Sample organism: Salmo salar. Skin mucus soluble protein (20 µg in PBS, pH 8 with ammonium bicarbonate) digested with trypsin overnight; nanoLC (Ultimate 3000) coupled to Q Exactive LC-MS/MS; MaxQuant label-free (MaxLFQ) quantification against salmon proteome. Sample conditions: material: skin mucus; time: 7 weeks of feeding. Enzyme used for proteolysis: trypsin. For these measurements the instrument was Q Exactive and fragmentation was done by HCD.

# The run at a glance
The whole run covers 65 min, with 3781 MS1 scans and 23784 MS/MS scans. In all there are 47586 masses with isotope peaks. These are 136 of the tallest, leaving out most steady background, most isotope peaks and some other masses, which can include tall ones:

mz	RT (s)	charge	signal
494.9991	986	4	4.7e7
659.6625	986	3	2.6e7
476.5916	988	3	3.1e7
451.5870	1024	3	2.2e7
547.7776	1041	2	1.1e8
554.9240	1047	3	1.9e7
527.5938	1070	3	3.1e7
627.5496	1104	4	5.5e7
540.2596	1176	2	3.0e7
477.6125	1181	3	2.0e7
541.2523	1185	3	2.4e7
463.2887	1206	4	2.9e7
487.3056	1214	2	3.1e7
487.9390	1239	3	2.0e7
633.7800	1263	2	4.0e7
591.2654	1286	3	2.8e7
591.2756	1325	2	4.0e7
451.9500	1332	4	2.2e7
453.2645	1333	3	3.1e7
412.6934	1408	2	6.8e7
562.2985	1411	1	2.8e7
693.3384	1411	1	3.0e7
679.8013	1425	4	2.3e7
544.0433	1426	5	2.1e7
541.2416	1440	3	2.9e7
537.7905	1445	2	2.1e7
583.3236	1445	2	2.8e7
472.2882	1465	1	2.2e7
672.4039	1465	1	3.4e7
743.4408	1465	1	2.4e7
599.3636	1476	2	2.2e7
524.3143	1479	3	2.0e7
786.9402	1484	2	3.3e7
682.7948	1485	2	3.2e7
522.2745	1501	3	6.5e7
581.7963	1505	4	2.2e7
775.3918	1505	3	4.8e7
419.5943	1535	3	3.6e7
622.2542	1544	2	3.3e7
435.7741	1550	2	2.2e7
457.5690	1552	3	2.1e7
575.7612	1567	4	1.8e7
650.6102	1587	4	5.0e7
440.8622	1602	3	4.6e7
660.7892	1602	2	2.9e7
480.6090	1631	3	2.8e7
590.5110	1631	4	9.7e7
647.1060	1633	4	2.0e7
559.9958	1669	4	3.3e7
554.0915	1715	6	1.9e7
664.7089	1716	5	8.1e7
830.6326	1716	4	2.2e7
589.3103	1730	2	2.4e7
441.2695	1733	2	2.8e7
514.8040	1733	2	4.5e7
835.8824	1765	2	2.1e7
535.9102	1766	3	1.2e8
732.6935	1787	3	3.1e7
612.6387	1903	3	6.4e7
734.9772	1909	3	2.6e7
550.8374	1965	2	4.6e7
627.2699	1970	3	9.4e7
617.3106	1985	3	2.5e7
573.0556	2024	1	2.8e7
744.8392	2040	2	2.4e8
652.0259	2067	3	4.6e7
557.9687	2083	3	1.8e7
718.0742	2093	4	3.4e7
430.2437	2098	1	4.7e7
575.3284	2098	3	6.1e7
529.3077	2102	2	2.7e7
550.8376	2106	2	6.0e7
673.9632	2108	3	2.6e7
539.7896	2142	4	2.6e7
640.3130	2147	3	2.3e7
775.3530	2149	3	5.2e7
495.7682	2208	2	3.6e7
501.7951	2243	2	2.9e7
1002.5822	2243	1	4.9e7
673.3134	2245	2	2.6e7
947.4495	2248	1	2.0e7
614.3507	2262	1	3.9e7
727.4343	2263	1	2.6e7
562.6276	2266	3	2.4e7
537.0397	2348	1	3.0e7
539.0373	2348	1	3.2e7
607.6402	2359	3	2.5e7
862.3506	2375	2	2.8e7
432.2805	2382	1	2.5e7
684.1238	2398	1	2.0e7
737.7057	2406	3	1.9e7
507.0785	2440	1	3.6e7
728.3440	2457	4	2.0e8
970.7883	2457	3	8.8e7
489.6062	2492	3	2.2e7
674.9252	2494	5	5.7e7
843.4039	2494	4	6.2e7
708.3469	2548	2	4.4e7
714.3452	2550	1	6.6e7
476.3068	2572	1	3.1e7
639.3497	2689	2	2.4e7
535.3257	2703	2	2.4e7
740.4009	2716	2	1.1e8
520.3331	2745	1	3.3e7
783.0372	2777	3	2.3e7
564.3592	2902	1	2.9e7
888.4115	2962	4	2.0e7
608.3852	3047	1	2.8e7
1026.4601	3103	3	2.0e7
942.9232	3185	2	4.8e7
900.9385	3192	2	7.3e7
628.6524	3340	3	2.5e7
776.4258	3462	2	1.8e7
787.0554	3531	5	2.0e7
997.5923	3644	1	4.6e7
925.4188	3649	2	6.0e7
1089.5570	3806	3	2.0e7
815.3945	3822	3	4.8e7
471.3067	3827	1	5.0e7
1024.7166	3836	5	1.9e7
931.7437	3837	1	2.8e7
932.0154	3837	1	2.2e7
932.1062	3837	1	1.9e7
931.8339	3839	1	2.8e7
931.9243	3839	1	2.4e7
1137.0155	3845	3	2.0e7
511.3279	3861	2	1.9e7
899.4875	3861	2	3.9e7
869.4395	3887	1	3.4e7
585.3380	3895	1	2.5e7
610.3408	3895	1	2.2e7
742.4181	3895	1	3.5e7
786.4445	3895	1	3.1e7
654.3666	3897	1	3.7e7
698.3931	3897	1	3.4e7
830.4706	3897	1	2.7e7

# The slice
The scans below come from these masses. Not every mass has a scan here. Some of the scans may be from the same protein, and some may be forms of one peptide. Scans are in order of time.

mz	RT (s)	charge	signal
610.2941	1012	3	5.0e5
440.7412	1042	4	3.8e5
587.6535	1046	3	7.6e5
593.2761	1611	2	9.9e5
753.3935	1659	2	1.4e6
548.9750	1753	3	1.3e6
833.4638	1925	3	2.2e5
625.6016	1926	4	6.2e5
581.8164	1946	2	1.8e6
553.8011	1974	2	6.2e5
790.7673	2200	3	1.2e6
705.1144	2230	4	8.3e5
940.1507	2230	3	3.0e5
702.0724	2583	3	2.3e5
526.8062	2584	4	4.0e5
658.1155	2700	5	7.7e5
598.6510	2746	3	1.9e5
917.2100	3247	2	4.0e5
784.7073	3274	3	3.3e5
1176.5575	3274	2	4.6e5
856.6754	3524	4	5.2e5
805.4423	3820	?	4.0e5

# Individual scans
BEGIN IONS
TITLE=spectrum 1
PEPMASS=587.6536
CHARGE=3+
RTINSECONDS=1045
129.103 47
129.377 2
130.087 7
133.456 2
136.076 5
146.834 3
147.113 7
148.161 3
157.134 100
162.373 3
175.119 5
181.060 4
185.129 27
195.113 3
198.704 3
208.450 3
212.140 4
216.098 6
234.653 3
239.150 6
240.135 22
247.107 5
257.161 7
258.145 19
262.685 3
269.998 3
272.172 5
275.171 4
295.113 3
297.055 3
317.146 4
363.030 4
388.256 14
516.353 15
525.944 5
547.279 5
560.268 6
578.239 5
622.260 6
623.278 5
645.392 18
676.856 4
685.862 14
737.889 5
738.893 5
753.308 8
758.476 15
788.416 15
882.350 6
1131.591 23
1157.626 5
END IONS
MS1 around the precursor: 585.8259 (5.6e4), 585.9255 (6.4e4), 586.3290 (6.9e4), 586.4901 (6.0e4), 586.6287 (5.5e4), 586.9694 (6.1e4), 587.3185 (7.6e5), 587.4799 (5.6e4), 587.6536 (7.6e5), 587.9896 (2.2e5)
Peptide candidates:
* AITSQKDEEIEKLQK selected as M+1, almost certain
Marked peaks: a2+ (157.134), y1-H2O+ (129.103), b2+ (185.129), y9+ (1131.591), y2-NH3+ (258.145), y5+ (645.392), y13++ (788.416), y4+ (516.353), y6+ (758.476), y3+ (388.256), y11-NH3++ (685.862), y1-NH3+ (130.087), y1+ (147.113), y2-H2O+ (257.161), int SQ (216.098), y12++ (737.889), y13+++ (525.944), y2+ (275.171), int TSQ (317.146)

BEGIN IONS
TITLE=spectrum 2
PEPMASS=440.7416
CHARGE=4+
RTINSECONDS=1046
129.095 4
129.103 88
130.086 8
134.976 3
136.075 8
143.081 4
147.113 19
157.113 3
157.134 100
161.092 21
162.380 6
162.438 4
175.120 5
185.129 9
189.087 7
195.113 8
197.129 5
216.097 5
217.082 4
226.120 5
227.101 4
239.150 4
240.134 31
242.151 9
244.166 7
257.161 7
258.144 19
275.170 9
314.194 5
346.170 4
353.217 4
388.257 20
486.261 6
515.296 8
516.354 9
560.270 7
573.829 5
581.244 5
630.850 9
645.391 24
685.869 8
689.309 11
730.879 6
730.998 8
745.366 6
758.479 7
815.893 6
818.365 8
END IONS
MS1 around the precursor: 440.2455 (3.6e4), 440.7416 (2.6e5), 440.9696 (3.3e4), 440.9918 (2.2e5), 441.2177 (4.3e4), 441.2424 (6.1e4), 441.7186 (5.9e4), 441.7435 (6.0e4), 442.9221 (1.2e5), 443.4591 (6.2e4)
Peptide candidates:
* AITSQKDEEIEKLQK, almost certain
Marked peaks: a2+ (157.134), y1-H2O+ (129.103), y5+ (645.391), int TS-CO (161.092), y3+ (388.257), y1+ (147.113), y2-NH3+ (258.144), int LQ (242.151), y4+ (516.354), y2+ (275.170), b2+ (185.129), y1-NH3+ (130.086), y11-NH3++ (685.869), y2-H2O+ (257.161), int TS (189.087), y6+ (758.479), int SQ (216.097), y5-H2O++ (314.194)

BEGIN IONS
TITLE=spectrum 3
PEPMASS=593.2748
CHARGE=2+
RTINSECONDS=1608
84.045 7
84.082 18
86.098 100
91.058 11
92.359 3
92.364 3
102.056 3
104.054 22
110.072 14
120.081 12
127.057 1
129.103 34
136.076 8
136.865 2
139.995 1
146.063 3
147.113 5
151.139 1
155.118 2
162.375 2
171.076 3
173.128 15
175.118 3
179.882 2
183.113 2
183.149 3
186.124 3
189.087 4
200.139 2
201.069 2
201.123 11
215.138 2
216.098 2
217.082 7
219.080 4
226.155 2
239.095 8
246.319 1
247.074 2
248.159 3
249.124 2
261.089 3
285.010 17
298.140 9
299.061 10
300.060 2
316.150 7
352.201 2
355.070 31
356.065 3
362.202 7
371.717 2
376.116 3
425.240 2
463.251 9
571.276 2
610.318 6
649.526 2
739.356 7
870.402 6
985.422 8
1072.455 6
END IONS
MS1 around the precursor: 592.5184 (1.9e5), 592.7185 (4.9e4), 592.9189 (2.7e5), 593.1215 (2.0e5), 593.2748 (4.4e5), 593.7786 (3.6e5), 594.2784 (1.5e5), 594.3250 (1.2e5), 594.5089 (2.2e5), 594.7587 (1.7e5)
Peptide candidates:
* LSDMEFTNTK, almost certain
Marked peaks: L/I immonium (86.098), y1-H2O+ (129.103), M immonium (104.054), K-NH3 immonium (84.082), a2+ (173.128), F immonium (120.081), b2+ (201.123), y4+ (463.251), b3-H2O+ (298.140), y8+ (985.422), y6+ (739.356), y3+ (362.202), E-H2O immonium (84.045), b3+ (316.150), y9+ (1072.455), y5+ (610.318), y7+ (870.402), y1+ (147.113), int DM-CO (219.080), int ME (261.089), E immonium (102.056), y2+ (248.159), int DME (376.116), int FT (249.124), int DM (247.074), b2-H2O+ (183.113), int TN (216.098)

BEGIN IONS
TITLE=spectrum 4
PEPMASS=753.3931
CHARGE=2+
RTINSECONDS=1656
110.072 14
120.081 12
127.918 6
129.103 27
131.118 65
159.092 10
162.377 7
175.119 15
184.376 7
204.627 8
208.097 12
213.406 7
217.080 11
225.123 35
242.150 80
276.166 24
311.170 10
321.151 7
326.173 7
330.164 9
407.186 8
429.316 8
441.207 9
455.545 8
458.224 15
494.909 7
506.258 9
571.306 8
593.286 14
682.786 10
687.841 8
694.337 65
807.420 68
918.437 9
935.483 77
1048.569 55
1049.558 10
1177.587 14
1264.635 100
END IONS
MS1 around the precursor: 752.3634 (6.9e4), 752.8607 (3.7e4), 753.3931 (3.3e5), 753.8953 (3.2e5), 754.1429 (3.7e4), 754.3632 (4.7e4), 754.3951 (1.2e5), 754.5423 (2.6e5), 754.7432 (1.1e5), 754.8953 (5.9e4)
Peptide candidates:
* LQSEIQITSTETR, almost certain
Marked peaks: y11+ (1264.635), b2+ (242.150), y8+ (935.483), y7+ (807.420), y6+ (694.337), y9+ (1048.569), b2-NH3+ (225.123), y2+ (276.166), b4+ (458.224), y1+ (175.119), y5+ (593.286), int SE (217.080), b3-H2O+ (311.170), y4+ (506.258), int SEI (330.164), b5+ (571.306), y12-H2O++ (687.841)

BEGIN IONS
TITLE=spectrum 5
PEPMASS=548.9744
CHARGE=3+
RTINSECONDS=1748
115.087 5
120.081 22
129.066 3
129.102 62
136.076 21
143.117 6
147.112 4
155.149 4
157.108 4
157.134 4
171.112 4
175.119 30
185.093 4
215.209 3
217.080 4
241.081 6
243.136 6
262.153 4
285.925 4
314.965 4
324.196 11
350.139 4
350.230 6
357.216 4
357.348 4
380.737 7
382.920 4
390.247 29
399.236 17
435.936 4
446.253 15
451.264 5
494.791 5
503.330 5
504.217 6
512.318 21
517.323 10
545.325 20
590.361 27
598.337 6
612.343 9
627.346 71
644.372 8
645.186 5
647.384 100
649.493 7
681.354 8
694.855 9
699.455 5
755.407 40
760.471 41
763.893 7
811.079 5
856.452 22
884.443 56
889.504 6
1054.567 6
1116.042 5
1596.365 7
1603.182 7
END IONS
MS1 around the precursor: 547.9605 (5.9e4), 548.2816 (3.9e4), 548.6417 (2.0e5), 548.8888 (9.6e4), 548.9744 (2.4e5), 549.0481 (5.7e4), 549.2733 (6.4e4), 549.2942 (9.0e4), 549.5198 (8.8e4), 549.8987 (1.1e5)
Peptide candidates:
* RLELDQELGSLKSR selected as M+1, almost certain
Marked peaks: y6+ (647.384), b5+ (627.346), b7+ (884.443), y7+ (760.471), b6+ (755.407), y1+ (175.119), y3+ (390.247), y5+ (590.361), a7+ (856.452), b4+ (512.318), b3+ (399.236), y6++ (324.196), y7++ (380.737), y8+ (889.504), int LG-CO (143.117), y4+ (503.330), int LG (171.112), y2+ (262.153), y1-H2O+ (157.108)

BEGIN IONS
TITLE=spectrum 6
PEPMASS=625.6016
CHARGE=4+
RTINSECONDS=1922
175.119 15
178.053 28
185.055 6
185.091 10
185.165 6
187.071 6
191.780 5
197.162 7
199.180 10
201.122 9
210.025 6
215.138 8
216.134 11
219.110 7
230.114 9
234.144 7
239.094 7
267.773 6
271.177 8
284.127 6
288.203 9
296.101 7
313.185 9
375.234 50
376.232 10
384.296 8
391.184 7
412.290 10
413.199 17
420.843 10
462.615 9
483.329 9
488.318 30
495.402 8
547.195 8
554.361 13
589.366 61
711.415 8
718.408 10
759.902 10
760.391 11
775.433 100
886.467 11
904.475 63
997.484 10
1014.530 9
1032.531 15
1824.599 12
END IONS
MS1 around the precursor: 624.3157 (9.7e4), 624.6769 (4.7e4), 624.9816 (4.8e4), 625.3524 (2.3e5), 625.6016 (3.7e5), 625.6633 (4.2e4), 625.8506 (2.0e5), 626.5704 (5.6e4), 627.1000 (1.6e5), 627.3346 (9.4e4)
Peptide candidates:
* KIAVAAASKPSVEITQEGETLSIR selected as M+1, almost certain
Marked peaks: y7+ (775.433), y8+ (904.475), y5+ (589.366), y3+ (375.234), y4+ (488.318), int PSVE (413.199), y9+ (1032.531), y1+ (175.119), b6+ (554.361), int SK (216.134), y8-H2O+ (886.467), y6+ (718.408), int PS (185.091), b4+ (412.290), b5+ (483.329), y2+ (288.203), int LS (201.122), int SKP (313.185), int TQ (230.114), int IT (215.138), a4+ (384.296), y2-NH3+ (271.177), int EG (187.071)

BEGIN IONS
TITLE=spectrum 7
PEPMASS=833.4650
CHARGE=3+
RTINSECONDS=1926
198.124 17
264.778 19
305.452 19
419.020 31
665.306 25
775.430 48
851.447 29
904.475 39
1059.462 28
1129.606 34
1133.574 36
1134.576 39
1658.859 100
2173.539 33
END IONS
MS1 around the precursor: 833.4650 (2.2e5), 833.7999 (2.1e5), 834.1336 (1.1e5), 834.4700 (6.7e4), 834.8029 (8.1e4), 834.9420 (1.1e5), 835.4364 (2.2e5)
Peptide candidates:
* KIAVAAASKPSVEITQEGETLSIR, about even
Marked peaks: y15+ (1658.859), y7+ (775.430), y8+ (904.475), y10+ 13C (1134.576), y10+ (1133.574)

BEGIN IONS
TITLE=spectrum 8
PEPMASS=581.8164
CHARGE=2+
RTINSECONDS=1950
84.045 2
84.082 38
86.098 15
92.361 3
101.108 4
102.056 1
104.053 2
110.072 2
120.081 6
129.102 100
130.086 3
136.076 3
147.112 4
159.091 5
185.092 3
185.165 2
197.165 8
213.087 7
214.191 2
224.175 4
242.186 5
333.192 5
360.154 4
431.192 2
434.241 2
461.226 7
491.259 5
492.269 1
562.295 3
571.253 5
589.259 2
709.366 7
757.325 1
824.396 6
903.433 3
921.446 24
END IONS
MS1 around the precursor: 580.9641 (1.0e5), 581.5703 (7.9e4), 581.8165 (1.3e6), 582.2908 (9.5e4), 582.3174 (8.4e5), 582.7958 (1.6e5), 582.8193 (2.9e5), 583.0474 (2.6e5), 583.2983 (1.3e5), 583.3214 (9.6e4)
Peptide candidates:
* KIPDFAGTWK, almost certain
Marked peaks: y1-H2O+ (129.102), K-NH3 immonium (84.082), y8+ (921.446), L/I immonium (86.098), y6+ (709.366), y8++ (461.226), F immonium (120.081), y7+ (824.396), b2+ (242.186), y2+ (333.192), W immonium (159.091), y4+ (491.259), b2-H2O+ (224.175), a1+ (101.108), y1+ (147.112), int PDF (360.154), y5+ (562.295), y8-H2O+ (903.433), y1-NH3+ (130.086), a2+ (214.191), int PDFAGT (589.259), int PDFA (431.192), y3+ (434.241)

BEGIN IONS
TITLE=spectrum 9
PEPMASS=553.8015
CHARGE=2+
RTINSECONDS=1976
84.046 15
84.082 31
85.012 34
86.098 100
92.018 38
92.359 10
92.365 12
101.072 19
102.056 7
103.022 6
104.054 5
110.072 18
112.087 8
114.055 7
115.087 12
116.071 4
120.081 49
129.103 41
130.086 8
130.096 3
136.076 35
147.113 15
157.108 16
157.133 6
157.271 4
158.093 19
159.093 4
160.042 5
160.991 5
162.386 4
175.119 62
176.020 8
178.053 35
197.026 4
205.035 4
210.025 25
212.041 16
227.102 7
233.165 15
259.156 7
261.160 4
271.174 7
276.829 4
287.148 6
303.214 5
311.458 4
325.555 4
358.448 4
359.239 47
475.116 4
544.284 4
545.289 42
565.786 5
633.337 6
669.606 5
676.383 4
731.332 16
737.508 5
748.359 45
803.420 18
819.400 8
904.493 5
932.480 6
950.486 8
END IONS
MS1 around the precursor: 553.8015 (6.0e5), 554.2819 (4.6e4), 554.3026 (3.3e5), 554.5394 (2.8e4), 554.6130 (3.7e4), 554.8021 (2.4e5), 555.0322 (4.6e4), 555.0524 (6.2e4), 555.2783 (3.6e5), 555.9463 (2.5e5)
Peptide candidates:
* RFSIEDALR, almost certain
Marked peaks: L/I immonium (86.098), y1+ (175.119), F immonium (120.081), y3+ (359.239), b6+ (748.359), parent-NH3++ (545.289), y1-NH3+ (158.093), y7+ (803.420), y1-H2O+ (157.108), b6-NH3+ (731.332), E-H2O immonium (84.046), b7+ (819.400), R-NH3 immonium (112.087), y8+ (950.486), E immonium (102.056), y2-NH3+ (271.174), b5+ (633.337), b8+ (932.480), b2-NH3+ (287.148)

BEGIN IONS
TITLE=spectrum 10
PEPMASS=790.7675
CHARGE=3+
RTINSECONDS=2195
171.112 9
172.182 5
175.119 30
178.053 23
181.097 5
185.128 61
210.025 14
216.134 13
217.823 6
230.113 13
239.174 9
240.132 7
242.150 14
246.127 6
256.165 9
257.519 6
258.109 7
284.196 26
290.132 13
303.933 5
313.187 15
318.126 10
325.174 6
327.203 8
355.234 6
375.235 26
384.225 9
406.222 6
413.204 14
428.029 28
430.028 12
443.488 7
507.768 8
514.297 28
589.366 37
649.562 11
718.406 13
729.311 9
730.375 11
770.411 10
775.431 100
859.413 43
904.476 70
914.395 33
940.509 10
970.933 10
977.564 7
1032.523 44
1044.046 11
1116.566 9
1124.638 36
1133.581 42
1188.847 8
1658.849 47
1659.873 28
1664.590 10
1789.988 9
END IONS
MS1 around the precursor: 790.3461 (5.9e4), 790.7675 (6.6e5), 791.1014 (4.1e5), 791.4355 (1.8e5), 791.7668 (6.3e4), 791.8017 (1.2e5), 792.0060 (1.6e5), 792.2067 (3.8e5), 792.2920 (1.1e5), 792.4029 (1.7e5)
Peptide candidates:
* IAVAAASKPSVEITQEGETLSIR, almost certain
Marked peaks: y7+ (775.431), y8+ (904.476), b2+ (185.128), y15+ (1658.849), y9+ (1032.523), y10+ (1133.581), y5+ (589.366), b12+ (1124.638), y1+ (175.119), b3+ (284.196), y3+ (375.235), int SKP (313.187), int AVA (242.150), int PSVE (413.204), int SK (216.134), int TQ (230.113), y6+ (718.406), y20++ (1044.046), int AV (171.112), int ASKP (384.225), y10-NH3+ (1116.566), y9-H2O++ (507.768), b11-H2O+ (977.564), int QE (258.109), b4+ (355.234)

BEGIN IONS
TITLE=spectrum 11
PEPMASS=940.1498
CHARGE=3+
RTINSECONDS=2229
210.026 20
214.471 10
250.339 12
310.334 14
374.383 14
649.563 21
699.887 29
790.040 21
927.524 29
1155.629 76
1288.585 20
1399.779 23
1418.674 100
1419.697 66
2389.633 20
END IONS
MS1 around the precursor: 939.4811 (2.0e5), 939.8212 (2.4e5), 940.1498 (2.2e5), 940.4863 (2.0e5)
Peptide candidates:
* VVRTETIQVEKDPEAELEIETMTR selected as M+2, about even
Marked peaks: y12+ (1418.674), b10+ (1155.629), b12++ (699.887), b8+ (927.524)

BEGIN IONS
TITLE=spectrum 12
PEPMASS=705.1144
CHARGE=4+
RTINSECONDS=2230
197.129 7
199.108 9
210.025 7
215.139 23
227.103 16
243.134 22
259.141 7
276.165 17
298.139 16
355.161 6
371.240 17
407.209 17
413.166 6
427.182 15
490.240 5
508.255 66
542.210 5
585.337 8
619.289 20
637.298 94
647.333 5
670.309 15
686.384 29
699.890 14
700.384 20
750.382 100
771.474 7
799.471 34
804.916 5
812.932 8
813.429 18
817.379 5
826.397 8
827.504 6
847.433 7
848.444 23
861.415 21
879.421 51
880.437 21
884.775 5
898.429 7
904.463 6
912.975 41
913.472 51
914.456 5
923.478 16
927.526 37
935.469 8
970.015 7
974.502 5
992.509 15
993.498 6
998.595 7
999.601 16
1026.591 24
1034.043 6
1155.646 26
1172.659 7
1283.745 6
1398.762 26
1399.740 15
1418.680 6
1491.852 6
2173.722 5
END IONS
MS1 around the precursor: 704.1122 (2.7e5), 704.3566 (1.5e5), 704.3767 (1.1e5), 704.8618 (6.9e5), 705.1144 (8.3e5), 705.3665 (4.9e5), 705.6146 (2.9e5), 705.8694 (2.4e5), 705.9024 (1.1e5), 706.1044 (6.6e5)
Peptide candidates:
* VVRTETIQVEKDPEAELEIETMTR selected as M+1, almost certain
Marked peaks: y6+ (750.382), y5+ (637.298), y4+ (508.255), y7+ (879.421), b16++ 13C (913.472), b16++ (912.975), b8+ (927.526), b7+ (799.471), b6+ (686.384), b12+ (1398.762), b10+ (1155.646), b9+ (1026.591), b15++ (848.444), int TI (215.139), int EL (243.134), y7-H2O+ (861.415), y5-H2O+ (619.289), b14++ 13C (813.429), y2+ (276.165), y3+ (407.209), int PE (227.103), a9+ 13C (999.601), int PEA (298.139), y8+ (992.509), int PEAE (427.182), b12++ (699.890), int PE-CO (199.108), b14++ (812.932), b5+ (585.337), a7+ (771.474), y2-NH3+ (259.141), int TI-H2O (197.129), a9+ (998.595), int DPEA (413.166), y12+ (1418.680), b16-NH3++ (904.463), b18++ (1034.043), b11+ (1283.745), y8-H2O+ (974.502), y4-H2O+ (490.240)

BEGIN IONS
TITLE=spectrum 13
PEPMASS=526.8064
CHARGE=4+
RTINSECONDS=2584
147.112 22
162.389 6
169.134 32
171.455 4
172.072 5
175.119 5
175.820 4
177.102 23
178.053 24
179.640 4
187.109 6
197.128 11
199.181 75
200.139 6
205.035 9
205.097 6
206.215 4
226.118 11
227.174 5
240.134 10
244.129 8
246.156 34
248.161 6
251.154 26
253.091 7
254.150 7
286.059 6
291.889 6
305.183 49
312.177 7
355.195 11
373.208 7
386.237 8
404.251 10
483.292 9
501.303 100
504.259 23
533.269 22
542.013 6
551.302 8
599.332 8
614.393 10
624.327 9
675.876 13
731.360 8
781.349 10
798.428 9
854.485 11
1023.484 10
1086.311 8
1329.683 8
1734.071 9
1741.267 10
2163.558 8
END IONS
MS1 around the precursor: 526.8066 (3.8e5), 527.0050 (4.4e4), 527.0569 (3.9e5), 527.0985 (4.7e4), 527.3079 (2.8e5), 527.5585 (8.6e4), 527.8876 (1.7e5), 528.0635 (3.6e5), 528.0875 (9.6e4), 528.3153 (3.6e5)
Peptide candidates:
* LIDKDGIHDLEKLIPVGTK, highly likely
Marked peaks: y5+ (501.303), a2+ (199.181), y3+ (305.183), int PV-CO (169.134), y5++ (251.154), b9++ (504.259), y1+ (147.112), int PV (197.128), int PVGT (355.195), y4+ (404.251), y6+ (614.393), b6-H2O+ (624.327), y5-H2O+ (483.292), int DK (244.129), y4-H2O+ (386.237), int PVG (254.150), int HD (253.091), y2+ (248.161), b2+ (227.174)

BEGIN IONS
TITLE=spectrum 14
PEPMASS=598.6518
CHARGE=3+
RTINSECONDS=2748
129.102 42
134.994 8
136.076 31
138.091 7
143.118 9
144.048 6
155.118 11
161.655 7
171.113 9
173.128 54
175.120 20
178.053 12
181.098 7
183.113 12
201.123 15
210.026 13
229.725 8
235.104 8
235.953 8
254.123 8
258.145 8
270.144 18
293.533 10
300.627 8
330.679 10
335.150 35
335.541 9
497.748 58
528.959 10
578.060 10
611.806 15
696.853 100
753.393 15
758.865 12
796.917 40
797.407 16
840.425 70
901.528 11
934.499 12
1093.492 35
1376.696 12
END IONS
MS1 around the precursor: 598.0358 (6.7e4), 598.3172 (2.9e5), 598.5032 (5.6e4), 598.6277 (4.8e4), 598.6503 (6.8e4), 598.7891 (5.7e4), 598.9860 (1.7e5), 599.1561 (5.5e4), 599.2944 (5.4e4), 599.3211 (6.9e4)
Peptide candidates:
* LSSIGLLDNRLFEC(cam)R selected as M+1, almost certain
Marked peaks: y11++ (696.853), y14++ (840.425), y7++ (497.748), a2+ (173.128), y13++ (796.917), y2+ (335.150), y1+ (175.120), b3-H2O+ (270.144), b2+ (201.123), y9++ (611.806), y12++ (753.393), b2-H2O+ (183.113), int IG (171.113), int IG-CO (143.118), int SIG (258.145)

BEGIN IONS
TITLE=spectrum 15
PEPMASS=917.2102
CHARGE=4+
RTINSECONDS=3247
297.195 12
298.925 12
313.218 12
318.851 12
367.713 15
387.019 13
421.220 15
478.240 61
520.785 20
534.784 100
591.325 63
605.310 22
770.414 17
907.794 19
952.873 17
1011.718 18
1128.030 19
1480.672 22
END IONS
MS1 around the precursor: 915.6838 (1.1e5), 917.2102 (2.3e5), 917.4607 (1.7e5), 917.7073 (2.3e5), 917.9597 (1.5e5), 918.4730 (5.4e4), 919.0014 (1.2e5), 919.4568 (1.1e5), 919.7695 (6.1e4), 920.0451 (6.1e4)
Peptide candidates:
* SRTPYHVNLLLAGFDETDGPGLYYMDHLSALAK selected as M+1, about even
Marked peaks: b9++ (534.784), b10++ (591.325), b8++ (478.240), b5+ (605.310), b7++ (421.220)

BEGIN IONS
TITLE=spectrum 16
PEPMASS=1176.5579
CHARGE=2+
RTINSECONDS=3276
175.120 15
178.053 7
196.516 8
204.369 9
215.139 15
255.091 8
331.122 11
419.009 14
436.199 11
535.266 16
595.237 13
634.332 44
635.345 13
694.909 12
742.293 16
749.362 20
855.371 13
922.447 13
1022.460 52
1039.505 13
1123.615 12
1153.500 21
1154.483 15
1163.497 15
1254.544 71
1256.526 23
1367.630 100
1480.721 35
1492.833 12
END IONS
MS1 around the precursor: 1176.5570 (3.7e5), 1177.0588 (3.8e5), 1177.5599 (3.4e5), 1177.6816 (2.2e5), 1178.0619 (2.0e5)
Peptide candidates:
* EITNDGELILTMSADDVVC(cam)TR, almost certain
Marked peaks: y12+ (1367.630), y11+ (1254.544), y9+ (1022.460), y5+ (634.332), y13+ (1480.721), y10+ (1153.500), y6+ (749.362), b7-NH3+ (742.293), y4+ (535.266), y1+ (175.120), a2+ (215.139), b8-NH3+ (855.371), y3+ (436.199)

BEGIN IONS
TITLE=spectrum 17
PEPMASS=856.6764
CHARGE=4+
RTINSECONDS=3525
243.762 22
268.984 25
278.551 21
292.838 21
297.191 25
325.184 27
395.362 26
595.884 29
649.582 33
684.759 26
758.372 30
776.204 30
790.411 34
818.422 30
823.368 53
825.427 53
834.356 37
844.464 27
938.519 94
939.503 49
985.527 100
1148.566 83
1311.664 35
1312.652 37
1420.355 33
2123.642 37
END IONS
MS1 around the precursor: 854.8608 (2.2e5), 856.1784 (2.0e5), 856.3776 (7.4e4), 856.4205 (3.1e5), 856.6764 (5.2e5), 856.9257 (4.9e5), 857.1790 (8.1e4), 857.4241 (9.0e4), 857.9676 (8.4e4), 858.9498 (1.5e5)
Peptide candidates:
* TPYHVNLLLAGFDETDGPGLYYMDHLSALAK selected as M+2, about even
Marked peaks: y9+ (985.527), b8+ (938.519), y10+ (1148.566), b7+ (825.427), y11+ (1311.664), y15++ (818.422)

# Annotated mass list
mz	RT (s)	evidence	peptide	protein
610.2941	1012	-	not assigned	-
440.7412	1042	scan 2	AITSQKDEEIEKLQK	Periplakin isoform X1 (A0ABM3EL59)
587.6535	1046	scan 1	AITSQKDEEIEKLQK selected as M+1	Periplakin isoform X1 (A0ABM3EL59)
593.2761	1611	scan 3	LSDMEFTNTK	Periplakin isoform X1 (A0ABM3EL59)
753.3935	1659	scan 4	LQSEIQITSTETR	Periplakin isoform X1 (A0ABM3EL59)
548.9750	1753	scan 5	RLELDQELGSLKSR selected as M+1	Periplakin isoform X1 (A0ABM3EL59)
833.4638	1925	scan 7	KIAVAAASKPSVEITQEGETLSIR (uncertain)	Cellular retinoic acid-binding protein 2 (A0A1S3RYB5), if the peptide is right
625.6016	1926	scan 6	KIAVAAASKPSVEITQEGETLSIR selected as M+1	Cellular retinoic acid-binding protein 2 (A0A1S3RYB5)
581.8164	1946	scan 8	KIPDFAGTWK	Cellular retinoic acid-binding protein 2 (A0A1S3RYB5)
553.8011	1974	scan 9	RFSIEDALR	Periplakin isoform X1 (A0ABM3EL59)
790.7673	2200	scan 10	IAVAAASKPSVEITQEGETLSIR	Cellular retinoic acid-binding protein 2 (A0A1S3RYB5)
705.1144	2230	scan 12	VVRTETIQVEKDPEAELEIETMTR selected as M+1	Periplakin isoform X1 (A0ABM3EL59)
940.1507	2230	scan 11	VVRTETIQVEKDPEAELEIETMTR selected as M+2 (uncertain)	Periplakin isoform X1 (A0ABM3EL59), if the peptide is right
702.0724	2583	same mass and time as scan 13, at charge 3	LIDKDGIHDLEKLIPVGTK	PSB2
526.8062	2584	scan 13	LIDKDGIHDLEKLIPVGTK	PSB2
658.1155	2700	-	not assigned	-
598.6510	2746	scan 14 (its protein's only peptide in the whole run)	LSSIGLLDNRLFEC(cam)R selected as M+1	Cell surface A33 antigen (A0ABM3D609) (rests on one peptide)
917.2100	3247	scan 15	SRTPYHVNLLLAGFDETDGPGLYYMDHLSALAK selected as M+1 (uncertain)	PSB2, if the peptide is right
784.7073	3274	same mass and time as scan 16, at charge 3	EITNDGELILTMSADDVVC(cam)TR	Cellular retinoic acid-binding protein 2 (A0A1S3RYB5)
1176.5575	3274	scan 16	EITNDGELILTMSADDVVC(cam)TR	Cellular retinoic acid-binding protein 2 (A0A1S3RYB5)
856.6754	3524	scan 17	TPYHVNLLLAGFDETDGPGLYYMDHLSALAK selected as M+2 (uncertain)	PSB2, if the peptide is right
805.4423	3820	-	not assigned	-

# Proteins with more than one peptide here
- Scans 1, 2, 3, 4, 5, 9 and 12: 6 peptides of Periplakin isoform X1 (LOC106596322, A0ABM3EL59). These scans cover residues 1497-1520, 1529-1552, 1581-1593, 1623-1637 and 1717-1725 of its 1756 residues. Scan 11 may belong here too.
- Scans 6, 8, 10 and 16: 4 peptides of Cellular retinoic acid-binding protein 2 (LOC106605806, A0A1S3RYB5). These scans cover residues 4-13, 35-58 and 117-137 of its 142 residues. Scan 7 may belong here too.